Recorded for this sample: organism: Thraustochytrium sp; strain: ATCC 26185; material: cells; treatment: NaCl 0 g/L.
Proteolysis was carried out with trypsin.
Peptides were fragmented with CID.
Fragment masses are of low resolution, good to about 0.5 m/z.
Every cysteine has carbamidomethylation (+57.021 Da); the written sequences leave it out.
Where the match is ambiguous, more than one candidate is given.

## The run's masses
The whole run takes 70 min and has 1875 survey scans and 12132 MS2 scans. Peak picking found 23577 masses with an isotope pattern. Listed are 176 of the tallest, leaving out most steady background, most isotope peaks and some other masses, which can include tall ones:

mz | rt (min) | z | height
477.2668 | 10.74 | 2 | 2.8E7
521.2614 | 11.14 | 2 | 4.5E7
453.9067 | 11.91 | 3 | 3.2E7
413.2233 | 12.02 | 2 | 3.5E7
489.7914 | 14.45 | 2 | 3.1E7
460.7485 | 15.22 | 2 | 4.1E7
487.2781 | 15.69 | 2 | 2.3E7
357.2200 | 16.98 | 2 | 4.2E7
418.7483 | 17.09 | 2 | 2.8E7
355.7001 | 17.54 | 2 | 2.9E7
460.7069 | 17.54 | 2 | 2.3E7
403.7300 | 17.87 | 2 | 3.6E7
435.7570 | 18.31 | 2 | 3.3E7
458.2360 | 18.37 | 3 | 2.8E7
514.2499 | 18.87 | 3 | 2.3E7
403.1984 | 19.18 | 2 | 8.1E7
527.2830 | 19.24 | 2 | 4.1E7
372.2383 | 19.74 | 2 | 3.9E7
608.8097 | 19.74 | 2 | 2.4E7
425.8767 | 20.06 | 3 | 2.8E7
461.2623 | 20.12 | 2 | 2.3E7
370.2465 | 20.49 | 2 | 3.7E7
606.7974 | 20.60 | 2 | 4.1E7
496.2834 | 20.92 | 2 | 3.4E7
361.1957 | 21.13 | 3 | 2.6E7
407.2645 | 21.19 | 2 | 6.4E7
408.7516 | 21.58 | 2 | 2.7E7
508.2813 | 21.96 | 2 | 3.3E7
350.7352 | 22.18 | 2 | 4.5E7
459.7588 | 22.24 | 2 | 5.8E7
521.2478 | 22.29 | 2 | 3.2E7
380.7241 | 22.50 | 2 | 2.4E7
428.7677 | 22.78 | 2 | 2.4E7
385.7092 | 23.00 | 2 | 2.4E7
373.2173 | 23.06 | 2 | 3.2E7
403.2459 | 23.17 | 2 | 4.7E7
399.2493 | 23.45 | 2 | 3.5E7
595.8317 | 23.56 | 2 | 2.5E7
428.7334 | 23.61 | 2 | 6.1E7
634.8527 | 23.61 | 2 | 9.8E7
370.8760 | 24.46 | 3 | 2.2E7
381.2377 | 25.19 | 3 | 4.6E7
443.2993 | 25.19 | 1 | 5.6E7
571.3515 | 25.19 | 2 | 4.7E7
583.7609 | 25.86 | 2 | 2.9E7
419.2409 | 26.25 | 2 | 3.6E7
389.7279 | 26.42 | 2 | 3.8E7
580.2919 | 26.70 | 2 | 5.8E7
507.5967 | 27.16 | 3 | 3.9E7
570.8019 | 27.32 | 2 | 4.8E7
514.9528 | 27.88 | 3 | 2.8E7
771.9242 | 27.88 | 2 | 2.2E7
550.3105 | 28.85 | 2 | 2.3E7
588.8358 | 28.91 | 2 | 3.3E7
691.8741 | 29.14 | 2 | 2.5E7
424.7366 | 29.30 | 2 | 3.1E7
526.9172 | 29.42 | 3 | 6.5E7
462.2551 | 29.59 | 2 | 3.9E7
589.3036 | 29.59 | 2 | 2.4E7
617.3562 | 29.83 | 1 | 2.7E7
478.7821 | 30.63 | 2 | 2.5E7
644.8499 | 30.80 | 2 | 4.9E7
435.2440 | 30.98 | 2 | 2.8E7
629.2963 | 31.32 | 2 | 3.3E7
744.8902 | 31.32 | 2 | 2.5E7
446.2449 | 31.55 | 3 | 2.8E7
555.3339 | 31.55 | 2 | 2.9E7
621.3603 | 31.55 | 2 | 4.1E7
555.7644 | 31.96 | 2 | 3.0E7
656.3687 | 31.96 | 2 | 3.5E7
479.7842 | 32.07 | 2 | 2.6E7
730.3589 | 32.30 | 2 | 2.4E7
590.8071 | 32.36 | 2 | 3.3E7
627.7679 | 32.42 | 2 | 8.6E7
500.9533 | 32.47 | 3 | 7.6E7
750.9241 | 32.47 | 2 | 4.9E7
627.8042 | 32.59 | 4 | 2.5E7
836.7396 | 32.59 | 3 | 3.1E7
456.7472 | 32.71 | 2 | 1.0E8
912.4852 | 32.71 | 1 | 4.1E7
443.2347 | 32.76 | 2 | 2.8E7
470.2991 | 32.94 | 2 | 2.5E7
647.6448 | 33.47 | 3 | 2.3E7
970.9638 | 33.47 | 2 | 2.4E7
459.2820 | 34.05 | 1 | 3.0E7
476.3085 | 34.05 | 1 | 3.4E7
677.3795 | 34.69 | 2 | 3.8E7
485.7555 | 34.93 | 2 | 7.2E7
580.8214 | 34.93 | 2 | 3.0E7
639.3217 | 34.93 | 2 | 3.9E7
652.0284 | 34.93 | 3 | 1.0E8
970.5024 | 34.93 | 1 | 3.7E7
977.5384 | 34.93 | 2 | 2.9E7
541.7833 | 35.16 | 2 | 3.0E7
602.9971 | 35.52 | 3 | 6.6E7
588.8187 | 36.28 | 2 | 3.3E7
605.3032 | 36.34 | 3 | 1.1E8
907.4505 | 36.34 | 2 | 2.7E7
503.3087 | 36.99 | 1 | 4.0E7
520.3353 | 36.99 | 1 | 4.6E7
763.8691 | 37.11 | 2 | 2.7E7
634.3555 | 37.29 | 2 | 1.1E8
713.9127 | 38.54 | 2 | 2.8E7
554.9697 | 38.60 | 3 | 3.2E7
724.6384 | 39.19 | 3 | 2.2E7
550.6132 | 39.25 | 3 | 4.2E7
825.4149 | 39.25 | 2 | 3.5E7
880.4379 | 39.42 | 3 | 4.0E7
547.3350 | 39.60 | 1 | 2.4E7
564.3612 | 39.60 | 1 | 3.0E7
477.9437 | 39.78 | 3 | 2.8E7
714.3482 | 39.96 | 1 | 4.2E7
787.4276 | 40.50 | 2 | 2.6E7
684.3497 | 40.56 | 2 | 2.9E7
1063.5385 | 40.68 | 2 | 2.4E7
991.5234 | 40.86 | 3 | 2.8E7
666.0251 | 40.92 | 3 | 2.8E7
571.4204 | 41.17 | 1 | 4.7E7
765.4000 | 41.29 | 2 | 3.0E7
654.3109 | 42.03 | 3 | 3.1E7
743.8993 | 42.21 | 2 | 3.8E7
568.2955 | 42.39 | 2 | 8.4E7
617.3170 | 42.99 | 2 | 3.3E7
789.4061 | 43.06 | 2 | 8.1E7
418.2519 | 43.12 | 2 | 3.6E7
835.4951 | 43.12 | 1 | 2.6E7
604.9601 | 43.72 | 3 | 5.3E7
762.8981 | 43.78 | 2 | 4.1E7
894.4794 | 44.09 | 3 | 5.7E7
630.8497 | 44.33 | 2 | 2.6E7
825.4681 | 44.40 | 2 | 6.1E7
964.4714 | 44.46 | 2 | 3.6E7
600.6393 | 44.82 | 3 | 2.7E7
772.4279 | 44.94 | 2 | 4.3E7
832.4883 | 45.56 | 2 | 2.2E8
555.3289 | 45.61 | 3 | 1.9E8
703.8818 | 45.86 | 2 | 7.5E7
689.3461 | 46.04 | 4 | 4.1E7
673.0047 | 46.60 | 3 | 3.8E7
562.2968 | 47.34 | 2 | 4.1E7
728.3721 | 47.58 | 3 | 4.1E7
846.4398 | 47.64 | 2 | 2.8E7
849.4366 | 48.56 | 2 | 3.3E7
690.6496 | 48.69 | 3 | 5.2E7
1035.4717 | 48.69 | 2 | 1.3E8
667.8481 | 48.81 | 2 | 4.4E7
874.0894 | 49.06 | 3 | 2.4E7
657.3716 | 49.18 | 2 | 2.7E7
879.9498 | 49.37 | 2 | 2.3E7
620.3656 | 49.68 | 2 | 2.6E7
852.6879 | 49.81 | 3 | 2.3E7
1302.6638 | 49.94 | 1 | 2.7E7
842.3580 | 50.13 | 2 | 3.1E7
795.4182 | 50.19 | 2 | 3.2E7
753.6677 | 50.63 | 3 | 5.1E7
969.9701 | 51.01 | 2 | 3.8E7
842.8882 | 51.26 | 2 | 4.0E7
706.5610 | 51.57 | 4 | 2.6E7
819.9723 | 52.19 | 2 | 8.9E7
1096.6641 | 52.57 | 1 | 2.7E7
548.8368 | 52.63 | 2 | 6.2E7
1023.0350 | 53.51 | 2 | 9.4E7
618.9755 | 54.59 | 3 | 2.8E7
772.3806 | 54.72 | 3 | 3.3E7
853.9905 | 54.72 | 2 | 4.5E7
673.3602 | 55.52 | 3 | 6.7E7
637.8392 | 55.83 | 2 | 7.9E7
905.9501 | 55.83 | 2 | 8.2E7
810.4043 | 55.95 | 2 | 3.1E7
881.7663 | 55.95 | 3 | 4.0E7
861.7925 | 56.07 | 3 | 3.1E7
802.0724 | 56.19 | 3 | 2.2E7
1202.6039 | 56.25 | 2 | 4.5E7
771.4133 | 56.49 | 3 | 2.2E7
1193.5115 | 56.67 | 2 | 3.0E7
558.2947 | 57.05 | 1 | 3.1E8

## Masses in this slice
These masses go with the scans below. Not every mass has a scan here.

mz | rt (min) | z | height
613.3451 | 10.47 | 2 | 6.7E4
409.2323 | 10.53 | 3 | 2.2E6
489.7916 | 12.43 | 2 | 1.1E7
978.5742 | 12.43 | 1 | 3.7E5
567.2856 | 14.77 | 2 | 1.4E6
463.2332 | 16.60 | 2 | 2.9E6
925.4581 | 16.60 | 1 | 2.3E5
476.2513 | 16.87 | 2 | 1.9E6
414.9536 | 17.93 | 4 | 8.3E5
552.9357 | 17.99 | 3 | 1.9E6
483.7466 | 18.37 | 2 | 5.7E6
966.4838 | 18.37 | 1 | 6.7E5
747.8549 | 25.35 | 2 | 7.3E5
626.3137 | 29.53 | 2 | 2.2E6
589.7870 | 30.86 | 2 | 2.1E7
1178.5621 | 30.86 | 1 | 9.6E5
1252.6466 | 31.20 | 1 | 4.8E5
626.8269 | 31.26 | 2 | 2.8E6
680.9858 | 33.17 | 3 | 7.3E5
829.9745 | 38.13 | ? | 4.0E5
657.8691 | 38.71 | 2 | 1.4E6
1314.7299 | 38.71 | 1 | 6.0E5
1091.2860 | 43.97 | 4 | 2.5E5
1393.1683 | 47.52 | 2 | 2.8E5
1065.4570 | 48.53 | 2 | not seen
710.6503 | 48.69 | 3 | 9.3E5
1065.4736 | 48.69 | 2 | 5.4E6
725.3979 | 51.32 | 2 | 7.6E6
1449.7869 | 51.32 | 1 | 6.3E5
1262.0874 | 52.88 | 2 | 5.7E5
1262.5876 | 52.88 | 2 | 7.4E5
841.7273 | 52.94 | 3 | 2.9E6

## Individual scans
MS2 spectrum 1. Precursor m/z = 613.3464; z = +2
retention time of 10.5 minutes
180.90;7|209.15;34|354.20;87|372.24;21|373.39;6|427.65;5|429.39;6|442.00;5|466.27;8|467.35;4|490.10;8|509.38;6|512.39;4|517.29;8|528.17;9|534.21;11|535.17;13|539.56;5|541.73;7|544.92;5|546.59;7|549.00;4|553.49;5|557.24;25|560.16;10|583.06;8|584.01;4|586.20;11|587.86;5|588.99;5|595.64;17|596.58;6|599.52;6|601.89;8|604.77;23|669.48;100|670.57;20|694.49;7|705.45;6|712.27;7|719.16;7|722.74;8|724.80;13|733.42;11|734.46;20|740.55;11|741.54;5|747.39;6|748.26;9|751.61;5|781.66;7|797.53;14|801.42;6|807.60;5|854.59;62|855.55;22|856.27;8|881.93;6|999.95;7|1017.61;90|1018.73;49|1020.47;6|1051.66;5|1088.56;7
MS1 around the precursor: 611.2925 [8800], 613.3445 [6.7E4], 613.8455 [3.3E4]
Assignment: HAYGKPAGVVAR
Estimated confidence: 0.99
Labelled peaks: y7 at 669.48, y8 at 797.53, y9 at 854.59, y10 at 1017.61, y10 2+ at 509.38, y11 at 1088.56, y11 2+ at 544.92, b2 at 209.15, b3 at 372.24, b5 at 557.24, b11 at 1051.66, b3-H2O at 354.20, b3 isotope at 373.39, y7 isotope at 670.57, y9 isotope at 855.55, y10 isotope at 1018.73

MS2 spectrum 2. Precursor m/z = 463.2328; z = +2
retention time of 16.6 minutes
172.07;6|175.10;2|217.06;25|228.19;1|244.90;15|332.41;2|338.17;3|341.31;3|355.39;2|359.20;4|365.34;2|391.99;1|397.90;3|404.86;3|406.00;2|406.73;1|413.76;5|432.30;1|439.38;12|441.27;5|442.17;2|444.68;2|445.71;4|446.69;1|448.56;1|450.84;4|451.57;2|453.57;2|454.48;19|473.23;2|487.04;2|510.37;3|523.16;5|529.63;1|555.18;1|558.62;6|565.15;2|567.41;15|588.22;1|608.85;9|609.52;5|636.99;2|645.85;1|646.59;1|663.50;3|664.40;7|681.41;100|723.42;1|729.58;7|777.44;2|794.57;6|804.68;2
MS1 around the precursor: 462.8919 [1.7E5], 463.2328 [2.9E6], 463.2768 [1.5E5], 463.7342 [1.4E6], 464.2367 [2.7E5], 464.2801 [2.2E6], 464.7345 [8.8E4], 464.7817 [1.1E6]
Assignment: MINGATYR
Estimated confidence: 0.99
Labelled peaks: y2 at 338.17, y3 at 439.38, y4 at 510.37, y5 at 567.41, y6 at 681.41, y7 at 794.57, y7 2+ at 397.90, b2 at 244.90, b3 at 359.20, y6-H2O at 663.50, y6-NH3 at 664.40, a2 at 217.06, precursor-H2O 2+ at 454.48

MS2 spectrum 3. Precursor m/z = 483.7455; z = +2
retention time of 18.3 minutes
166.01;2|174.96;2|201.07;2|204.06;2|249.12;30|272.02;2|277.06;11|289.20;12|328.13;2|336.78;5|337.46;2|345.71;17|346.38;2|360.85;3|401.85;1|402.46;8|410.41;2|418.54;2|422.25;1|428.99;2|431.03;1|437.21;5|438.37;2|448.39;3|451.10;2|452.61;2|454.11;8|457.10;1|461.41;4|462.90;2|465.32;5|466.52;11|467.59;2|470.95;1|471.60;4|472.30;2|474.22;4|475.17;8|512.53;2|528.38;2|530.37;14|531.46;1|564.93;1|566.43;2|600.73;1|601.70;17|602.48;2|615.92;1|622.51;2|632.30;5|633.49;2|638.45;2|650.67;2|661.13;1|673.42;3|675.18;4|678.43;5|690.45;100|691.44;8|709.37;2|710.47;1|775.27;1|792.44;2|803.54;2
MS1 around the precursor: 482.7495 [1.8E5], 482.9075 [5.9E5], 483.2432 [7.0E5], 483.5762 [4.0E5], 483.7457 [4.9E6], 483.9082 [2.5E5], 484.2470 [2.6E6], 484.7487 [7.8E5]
Assignment: YICQLNR
Estimated confidence: 0.99
Labelled peaks: y2 at 289.20, y4 at 530.37, y5 at 690.45, y5 2+ at 345.71, y6 at 803.54, b2 at 277.06, b3 at 437.21, b5 at 678.43, y5-NH3 at 673.42, a2 at 249.12, y6 2+ or y3 at 402.46, b3 isotope at 438.37, y4 isotope at 531.46, y5 isotope at 691.44

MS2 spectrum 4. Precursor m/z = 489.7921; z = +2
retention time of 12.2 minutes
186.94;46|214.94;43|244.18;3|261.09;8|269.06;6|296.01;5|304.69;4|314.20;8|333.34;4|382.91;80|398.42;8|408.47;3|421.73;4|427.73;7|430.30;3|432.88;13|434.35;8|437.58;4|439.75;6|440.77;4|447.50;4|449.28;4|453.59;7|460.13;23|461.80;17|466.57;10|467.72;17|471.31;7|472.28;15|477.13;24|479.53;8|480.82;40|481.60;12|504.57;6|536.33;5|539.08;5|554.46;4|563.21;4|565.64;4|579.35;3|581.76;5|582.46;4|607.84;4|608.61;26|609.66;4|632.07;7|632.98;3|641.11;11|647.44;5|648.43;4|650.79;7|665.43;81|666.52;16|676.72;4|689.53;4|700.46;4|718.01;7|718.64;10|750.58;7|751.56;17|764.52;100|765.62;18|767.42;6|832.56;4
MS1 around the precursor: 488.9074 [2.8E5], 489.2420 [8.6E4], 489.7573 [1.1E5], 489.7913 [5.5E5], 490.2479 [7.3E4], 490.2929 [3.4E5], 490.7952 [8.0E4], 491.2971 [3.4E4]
Assignment: TLVGPIHNK
Estimated confidence: 0.99
Labelled peaks: y2 at 261.09, y3 at 398.42, y5 at 608.61, y6 at 665.43, y7 at 764.52, y7 2+ at 382.91, b2 at 214.94, b3 at 314.20, b7 at 718.64, b8 at 832.56, y2-NH3 at 244.18, b7-H2O at 700.46, a2 at 186.94, precursor-H2O 2+ at 480.82, y5 isotope at 609.66, y6 isotope at 666.52, y7 isotope at 765.62

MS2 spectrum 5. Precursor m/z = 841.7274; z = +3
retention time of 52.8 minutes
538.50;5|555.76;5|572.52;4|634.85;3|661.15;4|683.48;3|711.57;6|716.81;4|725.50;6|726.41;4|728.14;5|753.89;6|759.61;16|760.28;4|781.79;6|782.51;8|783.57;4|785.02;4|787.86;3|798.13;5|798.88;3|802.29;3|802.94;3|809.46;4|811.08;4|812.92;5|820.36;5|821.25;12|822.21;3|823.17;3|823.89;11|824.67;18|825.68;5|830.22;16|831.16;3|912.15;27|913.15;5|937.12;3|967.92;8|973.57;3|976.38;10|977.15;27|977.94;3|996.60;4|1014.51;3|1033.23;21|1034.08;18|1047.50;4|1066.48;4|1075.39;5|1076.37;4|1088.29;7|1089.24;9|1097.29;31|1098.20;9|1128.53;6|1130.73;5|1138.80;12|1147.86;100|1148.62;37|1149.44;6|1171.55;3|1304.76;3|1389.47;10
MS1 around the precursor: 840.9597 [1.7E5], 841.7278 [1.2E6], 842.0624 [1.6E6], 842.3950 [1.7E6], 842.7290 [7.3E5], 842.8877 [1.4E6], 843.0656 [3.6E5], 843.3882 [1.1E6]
Assignment: TQTQLEMEIENMGGHLNAYTSR
Estimated confidence: 0.99
Labelled peaks: y7 at 824.67, y10 at 1075.39, y16 2+ at 912.15, y17 2+ at 976.38, y18 2+ at 1033.23, y19 2+ at 1097.29, y20 2+ at 1147.86, y20-H2O 2+ at 1138.80, y17-NH3 2+ or y17-H2O 2+ at 967.92, y7 isotope at 825.68, y10 isotope at 1076.37

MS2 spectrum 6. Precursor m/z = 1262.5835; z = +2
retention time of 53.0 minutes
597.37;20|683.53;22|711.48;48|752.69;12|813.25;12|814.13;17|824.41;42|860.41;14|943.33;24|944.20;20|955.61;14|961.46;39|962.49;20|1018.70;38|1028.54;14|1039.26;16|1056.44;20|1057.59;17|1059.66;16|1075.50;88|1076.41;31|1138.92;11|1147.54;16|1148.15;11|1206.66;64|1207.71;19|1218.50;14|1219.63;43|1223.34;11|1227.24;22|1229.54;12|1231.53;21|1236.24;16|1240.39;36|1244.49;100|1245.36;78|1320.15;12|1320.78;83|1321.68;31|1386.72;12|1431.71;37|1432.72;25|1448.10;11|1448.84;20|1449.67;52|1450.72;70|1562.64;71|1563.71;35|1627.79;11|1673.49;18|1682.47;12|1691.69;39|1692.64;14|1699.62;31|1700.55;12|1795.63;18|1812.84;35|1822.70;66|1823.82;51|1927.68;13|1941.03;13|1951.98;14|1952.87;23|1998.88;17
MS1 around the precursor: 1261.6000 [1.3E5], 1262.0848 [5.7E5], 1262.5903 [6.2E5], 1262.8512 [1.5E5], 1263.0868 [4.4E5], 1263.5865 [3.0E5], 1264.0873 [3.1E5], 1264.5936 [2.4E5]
Assignment: TQTQLEMEIENMGGHLNAYTSR isolated at M+1
Estimated confidence: 0.75
Could also be: TQ[Deamidated]TQLEMEIENMGGHLNAYTSR (0.05); other (0.20)
Labelled peaks (top candidate): y5 at 597.37, y6 at 711.48, y7 at 824.41, y9 at 1018.70, y10 at 1075.50, y11 at 1206.66, y12 at 1320.78, y13 at 1449.67, y15 at 1691.69, y16 at 1822.70, y17 at 1951.98, y20 2+ at 1147.54, b12 at 1448.84, b15 at 1699.62, b16 at 1812.84, b8-H2O at 943.33, b9-H2O at 1056.44, y8 or b8 at 961.46, y14 or b14 at 1562.64, y10 isotope at 1076.41, y11 isotope at 1207.71, y12 isotope at 1321.68, y15 isotope at 1692.64, b15 isotope at 1700.55, y16 isotope at 1823.82

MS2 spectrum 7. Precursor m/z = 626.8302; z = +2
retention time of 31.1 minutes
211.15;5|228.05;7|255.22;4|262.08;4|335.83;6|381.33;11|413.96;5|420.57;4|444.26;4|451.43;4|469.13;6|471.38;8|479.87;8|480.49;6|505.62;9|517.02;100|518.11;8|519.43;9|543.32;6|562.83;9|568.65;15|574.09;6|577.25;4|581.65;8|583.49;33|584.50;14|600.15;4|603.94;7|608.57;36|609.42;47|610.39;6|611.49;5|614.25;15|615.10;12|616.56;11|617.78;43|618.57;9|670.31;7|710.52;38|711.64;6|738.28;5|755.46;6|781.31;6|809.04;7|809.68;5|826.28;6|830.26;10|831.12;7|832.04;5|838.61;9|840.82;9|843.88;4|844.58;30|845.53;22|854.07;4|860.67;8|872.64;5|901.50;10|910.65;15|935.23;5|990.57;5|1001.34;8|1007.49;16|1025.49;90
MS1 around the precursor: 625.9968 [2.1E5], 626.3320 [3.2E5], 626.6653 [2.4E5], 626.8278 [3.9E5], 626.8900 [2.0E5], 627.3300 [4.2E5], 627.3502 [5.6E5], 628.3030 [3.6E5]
Assignment: VQDTVETVFSK
Estimated confidence: 0.99
Labelled peaks: y3 at 381.33, y4 at 480.49, y6 at 710.52, y7 at 809.68, y8 at 910.65, y9 at 1025.49, b4 at 444.26, b5 at 543.32, b8 at 872.64, b2-NH3 at 211.15, b7-H2O at 755.46, a8 at 844.58, precursor-H2O 2+ at 617.78, y6 isotope at 711.64

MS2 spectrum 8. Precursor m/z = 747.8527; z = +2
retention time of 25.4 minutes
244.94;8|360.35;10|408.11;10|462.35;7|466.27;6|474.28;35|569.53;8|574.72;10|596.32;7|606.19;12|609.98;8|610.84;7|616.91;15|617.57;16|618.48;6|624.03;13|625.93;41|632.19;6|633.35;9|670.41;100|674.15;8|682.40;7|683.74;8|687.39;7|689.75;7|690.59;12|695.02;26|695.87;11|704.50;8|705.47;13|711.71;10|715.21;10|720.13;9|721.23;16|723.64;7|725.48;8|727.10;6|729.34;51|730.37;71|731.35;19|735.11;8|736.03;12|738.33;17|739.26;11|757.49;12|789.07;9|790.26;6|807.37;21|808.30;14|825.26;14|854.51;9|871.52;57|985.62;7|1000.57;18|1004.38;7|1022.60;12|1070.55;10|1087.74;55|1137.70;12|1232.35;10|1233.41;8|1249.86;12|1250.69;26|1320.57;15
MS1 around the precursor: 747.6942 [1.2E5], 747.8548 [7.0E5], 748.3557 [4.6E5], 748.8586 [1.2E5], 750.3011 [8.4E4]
Assignment: MLYSENSPVNNAR
Estimated confidence: 0.99
Labelled peaks: y3 at 360.35, y4 at 474.28, y6 at 670.41, y7 at 757.49, y8 at 871.52, y9 at 1000.57, y10 at 1087.74, y11 at 1250.69, y11 2+ at 625.93, y12 2+ at 682.40, b3 at 408.11, b6 at 738.33, b7 at 825.26, b12 at 1320.57, y8-NH3 at 854.51, y10-NH3 at 1070.55, b7-H2O at 807.37, b9-NH3 at 1004.38, a5 at 596.32, b7-H2O isotope at 808.30

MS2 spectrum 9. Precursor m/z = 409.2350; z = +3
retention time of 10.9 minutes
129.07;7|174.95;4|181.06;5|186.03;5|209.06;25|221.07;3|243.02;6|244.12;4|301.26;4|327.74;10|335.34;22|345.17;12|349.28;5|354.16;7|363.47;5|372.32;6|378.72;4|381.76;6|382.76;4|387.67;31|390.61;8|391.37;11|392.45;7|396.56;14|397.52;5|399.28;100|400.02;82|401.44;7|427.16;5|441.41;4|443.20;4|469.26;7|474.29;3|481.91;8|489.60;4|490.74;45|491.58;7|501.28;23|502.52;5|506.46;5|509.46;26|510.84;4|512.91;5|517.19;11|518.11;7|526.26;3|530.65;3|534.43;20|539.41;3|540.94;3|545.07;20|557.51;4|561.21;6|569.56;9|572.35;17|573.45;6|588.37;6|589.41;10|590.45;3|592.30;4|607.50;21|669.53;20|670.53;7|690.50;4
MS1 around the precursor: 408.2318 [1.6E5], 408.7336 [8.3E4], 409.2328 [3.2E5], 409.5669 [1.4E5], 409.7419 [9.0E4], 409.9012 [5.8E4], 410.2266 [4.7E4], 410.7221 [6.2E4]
The same neutral mass as scan 1, at another charge and at about the same time. Shared peaks include scan 1's b2, y10 2+ and y11 2+.
Assignment: HAYGKPAGVVAR
Estimated confidence: 0.99
Labelled peaks: y3 at 345.17, y5 at 501.28, y6 at 572.35, y7 2+ at 335.34, y8 2+ at 399.28, y10 2+ at 509.46, y11 2+ at 545.07, b2 at 209.06, b10 2+ at 490.74, b11 2+ at 526.26, b11-H2O 2+ at 517.19, a2 at 181.06, b6 2+ or b10 3+ at 327.74, y6 isotope at 573.45

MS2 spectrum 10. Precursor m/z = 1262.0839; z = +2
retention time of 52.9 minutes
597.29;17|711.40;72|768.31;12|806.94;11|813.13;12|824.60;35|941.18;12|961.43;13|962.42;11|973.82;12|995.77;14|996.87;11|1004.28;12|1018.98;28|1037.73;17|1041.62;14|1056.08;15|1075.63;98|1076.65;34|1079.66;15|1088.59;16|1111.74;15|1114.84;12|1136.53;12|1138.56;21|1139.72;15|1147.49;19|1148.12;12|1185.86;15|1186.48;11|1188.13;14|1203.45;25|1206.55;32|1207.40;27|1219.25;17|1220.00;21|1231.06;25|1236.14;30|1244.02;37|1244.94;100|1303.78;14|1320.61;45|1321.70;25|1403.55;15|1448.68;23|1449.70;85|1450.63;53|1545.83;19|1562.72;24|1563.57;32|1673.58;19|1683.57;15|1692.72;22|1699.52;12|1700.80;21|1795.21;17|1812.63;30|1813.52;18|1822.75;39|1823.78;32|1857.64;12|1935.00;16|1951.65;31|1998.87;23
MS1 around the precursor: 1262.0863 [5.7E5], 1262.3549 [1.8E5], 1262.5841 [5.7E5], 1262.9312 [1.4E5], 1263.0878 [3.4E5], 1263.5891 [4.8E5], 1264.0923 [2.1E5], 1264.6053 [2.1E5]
The same neutral mass as scan 5, at another charge and at about the same time. Shared peaks include scan 5's y7, y10 and y20 2+.
Assignment: TQTQLEMEIENMGGHLNAYTSR
Estimated confidence: 0.99
Labelled peaks: y5 at 597.29, y6 at 711.40, y7 at 824.60, y10 at 1075.63, y11 at 1206.55, y12 at 1320.61, y13 at 1449.70, y16 at 1822.75, y17 at 1951.65, y20 2+ at 1147.49, b10 at 1203.45, b12 at 1448.68, b16 at 1812.63, b10-NH3 at 1186.48, b8 or y8 at 961.43, y14 or b14 at 1562.72, y10 isotope at 1076.65, y11 isotope at 1207.40, y12 isotope at 1321.70, y13 isotope at 1450.63, b16 isotope at 1813.52, y16 isotope at 1823.78

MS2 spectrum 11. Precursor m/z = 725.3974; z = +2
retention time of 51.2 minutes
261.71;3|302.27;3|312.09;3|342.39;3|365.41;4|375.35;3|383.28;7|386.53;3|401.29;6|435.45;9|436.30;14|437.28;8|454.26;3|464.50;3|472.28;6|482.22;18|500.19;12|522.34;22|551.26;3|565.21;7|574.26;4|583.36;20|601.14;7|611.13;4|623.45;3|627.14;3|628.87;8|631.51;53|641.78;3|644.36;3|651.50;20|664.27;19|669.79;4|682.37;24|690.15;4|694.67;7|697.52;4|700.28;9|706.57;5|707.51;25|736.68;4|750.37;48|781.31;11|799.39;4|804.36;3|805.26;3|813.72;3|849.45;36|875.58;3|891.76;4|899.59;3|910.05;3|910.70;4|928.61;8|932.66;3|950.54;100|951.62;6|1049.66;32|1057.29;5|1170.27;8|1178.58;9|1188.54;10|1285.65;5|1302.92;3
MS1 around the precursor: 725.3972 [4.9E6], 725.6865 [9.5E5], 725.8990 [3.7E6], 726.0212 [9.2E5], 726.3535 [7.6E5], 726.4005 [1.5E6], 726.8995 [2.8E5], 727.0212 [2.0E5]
Assignment: LGTEVTVVEFLDK
Estimated confidence: 0.99
Labelled peaks: y3 at 375.35, y4 at 522.34, y5 at 651.50, y6 at 750.37, y7 at 849.45, y8 at 950.54, y9 at 1049.66, y10 at 1178.58, b4 at 401.29, b5 at 500.19, b6 at 601.14, b7 at 700.28, b8 at 799.39, b9 at 928.61, b11 at 1188.54, y11-H2O 2+ at 631.51, b4-H2O at 383.28, b5-H2O at 482.22, b6-H2O at 583.36, b7-H2O at 682.37, b8-H2O at 781.31, b12-H2O at 1285.65, a5 at 472.28, y8 isotope at 951.62

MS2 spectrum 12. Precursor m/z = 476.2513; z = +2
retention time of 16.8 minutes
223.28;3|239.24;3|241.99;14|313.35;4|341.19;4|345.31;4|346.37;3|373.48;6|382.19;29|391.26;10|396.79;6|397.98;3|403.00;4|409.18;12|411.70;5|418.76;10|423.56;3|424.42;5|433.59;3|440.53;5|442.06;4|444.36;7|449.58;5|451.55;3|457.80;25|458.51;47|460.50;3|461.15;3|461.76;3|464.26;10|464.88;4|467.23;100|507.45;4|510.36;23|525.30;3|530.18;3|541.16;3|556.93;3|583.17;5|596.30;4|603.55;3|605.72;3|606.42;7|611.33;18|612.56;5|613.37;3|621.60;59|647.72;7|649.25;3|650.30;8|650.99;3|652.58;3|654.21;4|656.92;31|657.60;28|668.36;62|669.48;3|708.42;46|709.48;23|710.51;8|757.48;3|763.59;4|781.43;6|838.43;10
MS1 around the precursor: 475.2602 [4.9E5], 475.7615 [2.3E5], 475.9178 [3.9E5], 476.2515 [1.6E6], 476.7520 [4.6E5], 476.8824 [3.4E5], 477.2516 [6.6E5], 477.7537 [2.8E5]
Assignment: LGLGTTSM[Oxidation]R
Estimated confidence: 0.95
Labelled peaks: y3 at 409.18, y4 at 510.36, y5 at 611.33, y6 at 668.36, y7 at 781.43, y8 at 838.43, b4 at 341.19, y6-H2O at 650.30, y7-H2O 2+ at 382.19, b6-H2O at 525.30, y3-H2O or y7 2+ at 391.26, precursor-H2O 2+ at 467.23, y6 isotope at 669.48

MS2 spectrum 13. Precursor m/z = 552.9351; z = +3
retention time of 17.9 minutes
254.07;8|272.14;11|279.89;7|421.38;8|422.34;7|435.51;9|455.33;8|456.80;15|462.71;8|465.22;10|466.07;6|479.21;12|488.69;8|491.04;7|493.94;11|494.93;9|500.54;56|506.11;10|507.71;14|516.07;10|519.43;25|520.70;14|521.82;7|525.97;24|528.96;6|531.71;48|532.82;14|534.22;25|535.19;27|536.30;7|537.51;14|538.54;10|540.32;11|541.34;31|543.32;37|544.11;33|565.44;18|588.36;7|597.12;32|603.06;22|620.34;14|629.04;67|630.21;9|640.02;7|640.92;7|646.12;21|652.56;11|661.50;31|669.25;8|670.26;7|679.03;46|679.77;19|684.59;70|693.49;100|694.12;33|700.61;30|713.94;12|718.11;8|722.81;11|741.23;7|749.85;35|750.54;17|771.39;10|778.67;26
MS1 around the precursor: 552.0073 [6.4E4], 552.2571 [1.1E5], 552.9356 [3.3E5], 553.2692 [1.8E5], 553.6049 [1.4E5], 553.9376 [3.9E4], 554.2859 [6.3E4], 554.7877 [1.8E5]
Assignment: TGLEM[Oxidation]SNHAAAHFVR
Estimated confidence: 0.95
Could also be: TGLEMSNH[Oxidation]AAAHFVR (0.05)
Labelled peaks (top candidate): y3 at 421.38, y4 2+ at 279.89, y6 at 700.61, y7 at 771.39, y11 2+ at 629.04, y12 2+ at 693.49, y12 3+ at 462.71, y13 2+ at 749.85, y13 3+ at 500.54, y14 2+ at 778.67, b3 at 272.14, b9 2+ at 479.21, y4-H2O at 540.32, b3-H2O at 254.07

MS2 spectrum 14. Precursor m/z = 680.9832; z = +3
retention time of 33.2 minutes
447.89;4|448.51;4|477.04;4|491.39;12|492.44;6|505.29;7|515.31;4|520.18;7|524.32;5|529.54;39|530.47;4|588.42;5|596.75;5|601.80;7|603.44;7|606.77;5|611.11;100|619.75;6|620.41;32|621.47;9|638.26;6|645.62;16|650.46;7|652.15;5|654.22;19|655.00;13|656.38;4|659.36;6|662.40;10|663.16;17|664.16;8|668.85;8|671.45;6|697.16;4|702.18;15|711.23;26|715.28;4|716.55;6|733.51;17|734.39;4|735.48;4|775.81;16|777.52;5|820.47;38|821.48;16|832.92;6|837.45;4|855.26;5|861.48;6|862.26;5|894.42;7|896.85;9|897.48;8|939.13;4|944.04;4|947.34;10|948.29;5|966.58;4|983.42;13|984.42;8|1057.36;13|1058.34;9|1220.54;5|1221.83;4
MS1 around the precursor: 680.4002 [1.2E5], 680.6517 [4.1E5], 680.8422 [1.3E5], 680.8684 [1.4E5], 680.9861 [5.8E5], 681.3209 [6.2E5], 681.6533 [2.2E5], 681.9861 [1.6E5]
Assignment: YHHVIDEYYAIEDGSTK isolated at M+1
Estimated confidence: 0.98
Labelled peaks: y8 at 820.47, y9 at 983.42, y11 2+ at 638.26, b5 at 650.46, b7 at 894.42, b8 at 1057.36, b8 2+ at 529.54, b9 at 1220.54, b9 2+ at 611.11, b15 2+ at 896.85, b16 2+ at 947.34, y16-H2O 3+ at 620.41, y8 isotope at 821.48, y9 isotope at 984.42, b8 isotope at 1058.34

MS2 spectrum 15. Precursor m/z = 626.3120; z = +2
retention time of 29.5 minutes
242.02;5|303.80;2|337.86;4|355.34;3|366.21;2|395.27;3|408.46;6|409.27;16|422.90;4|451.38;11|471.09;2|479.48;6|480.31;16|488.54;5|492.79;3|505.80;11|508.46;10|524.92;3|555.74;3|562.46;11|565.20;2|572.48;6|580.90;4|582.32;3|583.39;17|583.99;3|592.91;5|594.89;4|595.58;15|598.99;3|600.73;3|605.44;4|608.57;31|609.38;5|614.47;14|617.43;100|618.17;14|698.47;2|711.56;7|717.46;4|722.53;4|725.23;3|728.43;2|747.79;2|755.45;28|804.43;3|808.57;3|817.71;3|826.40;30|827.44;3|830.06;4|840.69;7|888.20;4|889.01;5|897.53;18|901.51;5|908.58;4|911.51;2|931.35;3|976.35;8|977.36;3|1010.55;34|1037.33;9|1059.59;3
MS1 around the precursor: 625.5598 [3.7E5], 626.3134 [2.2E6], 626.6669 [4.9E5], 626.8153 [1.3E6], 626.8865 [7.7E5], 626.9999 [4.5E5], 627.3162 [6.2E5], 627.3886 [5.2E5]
Assignment: QILAACSGFER
Estimated confidence: 0.99
Labelled peaks: y3 at 451.38, y4 at 508.46, y5 at 595.58, y6 at 755.45, y7 at 826.40, y8 at 897.53, y9 at 1010.55, y9 2+ at 505.80, y10 2+ at 562.46, b3 at 355.34, b4-H2O at 408.46, b4-NH3 at 409.27, b5-H2O at 479.48, b5-NH3 at 480.31, b10-H2O at 1059.59, precursor-H2O 2+ at 617.43, y7 isotope at 827.44

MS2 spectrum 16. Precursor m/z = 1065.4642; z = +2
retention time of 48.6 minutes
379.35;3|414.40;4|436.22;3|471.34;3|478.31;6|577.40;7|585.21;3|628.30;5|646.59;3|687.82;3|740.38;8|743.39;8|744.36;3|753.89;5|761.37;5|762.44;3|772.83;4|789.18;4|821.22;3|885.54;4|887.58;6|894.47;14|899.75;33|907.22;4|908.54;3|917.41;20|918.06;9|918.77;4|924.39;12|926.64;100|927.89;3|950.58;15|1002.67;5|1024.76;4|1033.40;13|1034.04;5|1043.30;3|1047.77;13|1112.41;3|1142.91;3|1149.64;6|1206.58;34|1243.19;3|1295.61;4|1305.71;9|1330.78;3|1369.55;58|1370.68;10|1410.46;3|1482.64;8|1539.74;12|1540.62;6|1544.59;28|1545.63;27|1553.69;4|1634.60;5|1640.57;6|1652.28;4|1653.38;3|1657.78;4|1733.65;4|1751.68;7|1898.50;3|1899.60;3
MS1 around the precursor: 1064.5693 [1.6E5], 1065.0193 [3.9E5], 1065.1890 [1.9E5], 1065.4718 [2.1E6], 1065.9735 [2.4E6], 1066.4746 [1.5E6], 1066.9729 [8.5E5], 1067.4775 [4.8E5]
Assignment: YDPNTGIYGM[Oxidation]DFYVVM[Oxidation]GR
Estimated confidence: 0.90
Labelled peaks: y3 at 379.35, y4 at 478.31, y5 at 577.40, y6 at 740.38, y7 at 887.58, y8 at 1002.67, y9 at 1149.64, y10 at 1206.58, y11 at 1369.55, y12 at 1482.64, y13 at 1539.74, y16 2+ at 926.64, b7 at 761.37, b8 at 924.39, b13 at 1553.69, b15 at 1751.68, y16-H2O 2+ at 917.41, b7-H2O at 743.39, b8-NH3 at 907.22, b14-H2O at 1634.60, b15-H2O at 1733.65, b7 isotope at 762.44, y11 isotope at 1370.68, y13 isotope at 1540.62

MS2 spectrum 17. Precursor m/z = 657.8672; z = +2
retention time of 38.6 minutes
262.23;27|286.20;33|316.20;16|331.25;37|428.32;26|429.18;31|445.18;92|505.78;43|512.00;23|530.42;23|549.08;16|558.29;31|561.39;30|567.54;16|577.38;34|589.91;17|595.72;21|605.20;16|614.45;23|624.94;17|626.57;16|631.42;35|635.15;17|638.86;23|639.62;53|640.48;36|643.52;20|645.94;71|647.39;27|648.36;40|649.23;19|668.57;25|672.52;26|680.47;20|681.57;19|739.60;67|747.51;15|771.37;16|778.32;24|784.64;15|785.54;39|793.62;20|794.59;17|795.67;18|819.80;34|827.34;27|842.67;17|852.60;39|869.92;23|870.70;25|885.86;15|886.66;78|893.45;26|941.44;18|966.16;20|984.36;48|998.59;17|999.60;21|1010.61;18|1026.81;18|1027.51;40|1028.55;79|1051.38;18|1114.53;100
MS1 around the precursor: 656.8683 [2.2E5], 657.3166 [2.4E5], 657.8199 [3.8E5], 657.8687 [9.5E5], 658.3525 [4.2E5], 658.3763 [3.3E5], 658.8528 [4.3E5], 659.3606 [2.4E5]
Assignment: TVDITINLNPSK
Estimated confidence: 0.99
Labelled peaks: y3 at 331.25, y4 at 445.18, y5 at 558.29, y6 at 672.52, y7 at 785.54, y8 at 886.66, y9 at 999.60, y10 at 1114.53, b3 at 316.20, b4 at 429.18, b5 at 530.42, b6 at 643.52, b9 at 984.36

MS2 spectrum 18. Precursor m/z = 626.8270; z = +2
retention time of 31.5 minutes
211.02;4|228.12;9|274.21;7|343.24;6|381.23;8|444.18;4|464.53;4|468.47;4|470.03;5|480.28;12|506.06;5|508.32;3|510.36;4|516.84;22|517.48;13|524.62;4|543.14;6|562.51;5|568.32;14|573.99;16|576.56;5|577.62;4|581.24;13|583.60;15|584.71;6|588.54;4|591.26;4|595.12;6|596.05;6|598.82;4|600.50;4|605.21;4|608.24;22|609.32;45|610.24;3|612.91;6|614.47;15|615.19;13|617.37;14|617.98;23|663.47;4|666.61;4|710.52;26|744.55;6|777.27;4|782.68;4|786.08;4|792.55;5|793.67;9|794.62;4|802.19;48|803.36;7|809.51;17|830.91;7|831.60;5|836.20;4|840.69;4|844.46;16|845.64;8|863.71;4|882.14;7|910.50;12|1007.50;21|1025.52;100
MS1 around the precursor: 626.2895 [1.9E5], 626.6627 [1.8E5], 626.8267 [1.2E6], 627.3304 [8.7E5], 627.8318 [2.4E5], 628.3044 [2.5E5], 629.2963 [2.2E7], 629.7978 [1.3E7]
Same precursor as scan 7 and at about the same time. The peaks in common include that scan's b4, y3, y4, y6, y7, y8 and y9.
Assignment: VQDTVETVFSK
Estimated confidence: 0.99
Labelled peaks: y3 at 381.23, y4 at 480.28, y5 at 581.24, y6 at 710.52, y7 at 809.51, y8 at 910.50, y9 at 1025.52, b2 at 228.12, b3 at 343.24, b4 at 444.18, y9-H2O at 1007.50, y10-H2O 2+ at 568.32, a8 at 844.46, precursor-H2O 2+ at 617.98

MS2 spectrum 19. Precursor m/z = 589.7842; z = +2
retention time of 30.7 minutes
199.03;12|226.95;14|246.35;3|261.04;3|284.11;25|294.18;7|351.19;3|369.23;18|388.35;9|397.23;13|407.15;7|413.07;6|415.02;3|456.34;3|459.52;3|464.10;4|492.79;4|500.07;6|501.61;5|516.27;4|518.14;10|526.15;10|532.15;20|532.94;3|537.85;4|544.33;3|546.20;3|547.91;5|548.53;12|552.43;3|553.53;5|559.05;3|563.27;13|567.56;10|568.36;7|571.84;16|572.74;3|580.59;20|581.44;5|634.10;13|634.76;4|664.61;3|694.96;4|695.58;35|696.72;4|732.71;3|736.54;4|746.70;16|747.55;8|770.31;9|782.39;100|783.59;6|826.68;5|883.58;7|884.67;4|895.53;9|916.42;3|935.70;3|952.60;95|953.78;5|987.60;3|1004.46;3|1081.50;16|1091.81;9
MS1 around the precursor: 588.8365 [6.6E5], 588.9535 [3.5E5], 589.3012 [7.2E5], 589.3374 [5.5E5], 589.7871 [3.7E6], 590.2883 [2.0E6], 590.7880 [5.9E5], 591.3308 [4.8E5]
Assignment: PEGLSFCNVR
Estimated confidence: 0.99
Labelled peaks: y3 at 388.35, y4 at 548.53, y5 at 695.58, y6 at 782.39, y7 at 895.53, y8 at 952.60, y9 at 1081.50, b2 at 226.95, b3 at 284.11, b4 at 397.23, b9 at 1004.46, b9-NH3 at 987.60, a2 at 199.03, a4 at 369.23, a5 at 456.34, precursor-H2O 2+ at 580.59, y5 isotope at 696.72, y6 isotope at 783.59, y8 isotope at 953.78

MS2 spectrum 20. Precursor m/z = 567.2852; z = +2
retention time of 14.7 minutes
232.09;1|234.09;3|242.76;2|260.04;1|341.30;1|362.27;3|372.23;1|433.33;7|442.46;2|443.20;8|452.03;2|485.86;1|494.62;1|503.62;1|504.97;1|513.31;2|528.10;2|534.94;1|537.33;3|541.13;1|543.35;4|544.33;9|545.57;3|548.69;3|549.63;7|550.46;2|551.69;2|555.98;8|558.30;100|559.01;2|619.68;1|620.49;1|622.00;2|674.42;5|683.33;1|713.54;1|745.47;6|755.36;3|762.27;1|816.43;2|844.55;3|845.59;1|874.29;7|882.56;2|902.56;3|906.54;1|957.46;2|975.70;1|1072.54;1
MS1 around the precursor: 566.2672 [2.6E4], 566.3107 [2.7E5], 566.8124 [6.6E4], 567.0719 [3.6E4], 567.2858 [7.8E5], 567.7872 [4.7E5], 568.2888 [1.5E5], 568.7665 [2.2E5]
Assignment: QMEALQAQSK
Estimated confidence: 0.98
Labelled peaks: y2 at 234.09, y3 at 362.27, y4 at 433.33, y6 at 674.42, y7 at 745.47, y5-H2O at 543.35, y5-NH3 at 544.33, b4-NH3 at 443.20, b7-NH3 at 755.36, precursor-H2O 2+ at 558.30

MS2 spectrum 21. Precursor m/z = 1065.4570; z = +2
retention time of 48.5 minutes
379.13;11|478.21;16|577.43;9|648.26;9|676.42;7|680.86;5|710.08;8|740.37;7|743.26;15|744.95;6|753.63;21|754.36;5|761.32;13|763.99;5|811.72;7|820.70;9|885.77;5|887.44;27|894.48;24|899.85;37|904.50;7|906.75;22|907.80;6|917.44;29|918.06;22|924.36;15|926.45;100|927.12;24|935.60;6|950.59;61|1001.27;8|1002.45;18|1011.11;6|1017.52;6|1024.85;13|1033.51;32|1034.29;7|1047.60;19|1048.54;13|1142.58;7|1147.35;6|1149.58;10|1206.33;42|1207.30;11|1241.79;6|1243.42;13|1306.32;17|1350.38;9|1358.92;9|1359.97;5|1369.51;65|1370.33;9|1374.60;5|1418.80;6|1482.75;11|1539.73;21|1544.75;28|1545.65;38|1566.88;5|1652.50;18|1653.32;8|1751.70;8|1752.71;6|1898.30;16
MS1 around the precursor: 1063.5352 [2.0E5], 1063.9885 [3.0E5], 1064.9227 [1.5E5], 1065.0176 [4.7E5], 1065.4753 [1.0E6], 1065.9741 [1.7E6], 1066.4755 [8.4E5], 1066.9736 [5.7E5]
The same precursor as scan 16 and at about the same time. Recurring here: that scan's y7, y8, y9, y10, y11, y12, y13 and y16 2+.
Assignment: YDPNTGIYGM[Oxidation]DFYVVM[Oxidation]GR
Estimated confidence: 0.90
Labelled peaks: y3 at 379.13, y4 at 478.21, y5 at 577.43, y6 at 740.37, y7 at 887.44, y8 at 1002.45, y9 at 1149.58, y10 at 1206.33, y11 at 1369.51, y12 at 1482.75, y13 at 1539.73, y14 2+ at 820.70, y16 2+ at 926.45, b6 at 648.26, b7 at 761.32, b8 at 924.36, b11 at 1243.42, b15 at 1751.70, y11-H2O 2+ at 676.42, y16-H2O 2+ at 917.44, b7-H2O at 743.26, y10 isotope at 1207.30, y11 isotope at 1370.33, b15 isotope at 1752.71

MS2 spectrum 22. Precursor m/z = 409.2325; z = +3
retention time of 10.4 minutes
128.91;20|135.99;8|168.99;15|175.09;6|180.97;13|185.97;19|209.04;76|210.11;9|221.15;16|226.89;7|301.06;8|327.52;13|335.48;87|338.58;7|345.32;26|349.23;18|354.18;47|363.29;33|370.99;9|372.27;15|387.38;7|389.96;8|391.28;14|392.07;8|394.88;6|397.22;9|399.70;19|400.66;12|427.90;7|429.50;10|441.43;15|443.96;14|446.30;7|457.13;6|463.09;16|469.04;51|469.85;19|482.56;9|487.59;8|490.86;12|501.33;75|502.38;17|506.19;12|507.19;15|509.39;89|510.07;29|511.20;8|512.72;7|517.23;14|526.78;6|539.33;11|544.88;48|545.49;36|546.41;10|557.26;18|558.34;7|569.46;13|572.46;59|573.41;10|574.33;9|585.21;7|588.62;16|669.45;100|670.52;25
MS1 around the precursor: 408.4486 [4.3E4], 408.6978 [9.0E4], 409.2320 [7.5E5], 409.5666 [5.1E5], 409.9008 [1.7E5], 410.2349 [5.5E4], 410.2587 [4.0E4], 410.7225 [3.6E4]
The same neutral mass as scan 1, in a different charge state and at about the same time. Shared peaks include that scan's b2, b3, b5, y7, y10 2+ and y11 2+.
Assignment: HAYGKPAGVVAR
Estimated confidence: 0.99
Labelled peaks: y1 at 175.09, y3 at 345.32, y5 at 501.33, y6 at 572.46, y7 at 669.45, y7 2+ at 335.48, y9 2+ at 427.90, y10 2+ at 509.39, y11 2+ at 544.88, b2 at 209.04, b3 at 372.27, b5 at 557.26, b7 2+ at 363.29, b9 2+ at 441.43, b10 2+ at 490.86, b5-H2O at 539.33, b3-H2O or b7-H2O 2+ at 354.18, imm Y at 135.99, y5 isotope at 502.38, b5 isotope at 558.34, y6 isotope at 573.41, y7 isotope at 670.52

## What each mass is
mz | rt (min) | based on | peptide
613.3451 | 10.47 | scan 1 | HAYGKPAGVVAR
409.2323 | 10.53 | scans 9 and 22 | HAYGKPAGVVAR
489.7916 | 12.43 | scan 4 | TLVGPIHNK
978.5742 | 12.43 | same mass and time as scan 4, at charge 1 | TLVGPIHNK
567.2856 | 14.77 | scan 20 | QMEALQAQSK
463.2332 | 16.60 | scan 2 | MINGATYR
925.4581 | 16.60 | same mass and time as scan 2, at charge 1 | MINGATYR
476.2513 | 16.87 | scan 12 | LGLGTTSM[Oxidation]R
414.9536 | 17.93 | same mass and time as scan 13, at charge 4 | TGLEM[Oxidation]SNHAAAHFVR (site uncertain)
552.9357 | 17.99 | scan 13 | TGLEM[Oxidation]SNHAAAHFVR (site uncertain)
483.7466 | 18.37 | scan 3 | YICQLNR
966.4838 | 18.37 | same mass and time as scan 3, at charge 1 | YICQLNR
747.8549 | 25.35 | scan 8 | MLYSENSPVNNAR
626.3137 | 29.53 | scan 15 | QILAACSGFER
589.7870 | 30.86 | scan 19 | PEGLSFCNVR
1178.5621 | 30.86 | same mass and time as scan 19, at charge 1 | PEGLSFCNVR
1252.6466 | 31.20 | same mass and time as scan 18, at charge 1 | VQDTVETVFSK
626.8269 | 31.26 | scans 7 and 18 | VQDTVETVFSK
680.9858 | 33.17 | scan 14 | YHHVIDEYYAIEDGSTK isolated at M+1
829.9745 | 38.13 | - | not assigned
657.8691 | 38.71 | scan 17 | TVDITINLNPSK
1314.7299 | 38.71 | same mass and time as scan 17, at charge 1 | TVDITINLNPSK
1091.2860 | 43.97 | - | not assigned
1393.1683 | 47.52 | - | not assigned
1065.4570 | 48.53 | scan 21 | YDPNTGIYGM[Oxidation]DFYVVM[Oxidation]GR
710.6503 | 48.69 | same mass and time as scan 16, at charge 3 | YDPNTGIYGM[Oxidation]DFYVVM[Oxidation]GR
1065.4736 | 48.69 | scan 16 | YDPNTGIYGM[Oxidation]DFYVVM[Oxidation]GR
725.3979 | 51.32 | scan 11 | LGTEVTVVEFLDK
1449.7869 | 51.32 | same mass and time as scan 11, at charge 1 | LGTEVTVVEFLDK
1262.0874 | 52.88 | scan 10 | TQTQLEMEIENMGGHLNAYTSR
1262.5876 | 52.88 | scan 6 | TQTQLEMEIENMGGHLNAYTSR isolated at M+1 (uncertain)
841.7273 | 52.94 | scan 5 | TQTQLEMEIENMGGHLNAYTSR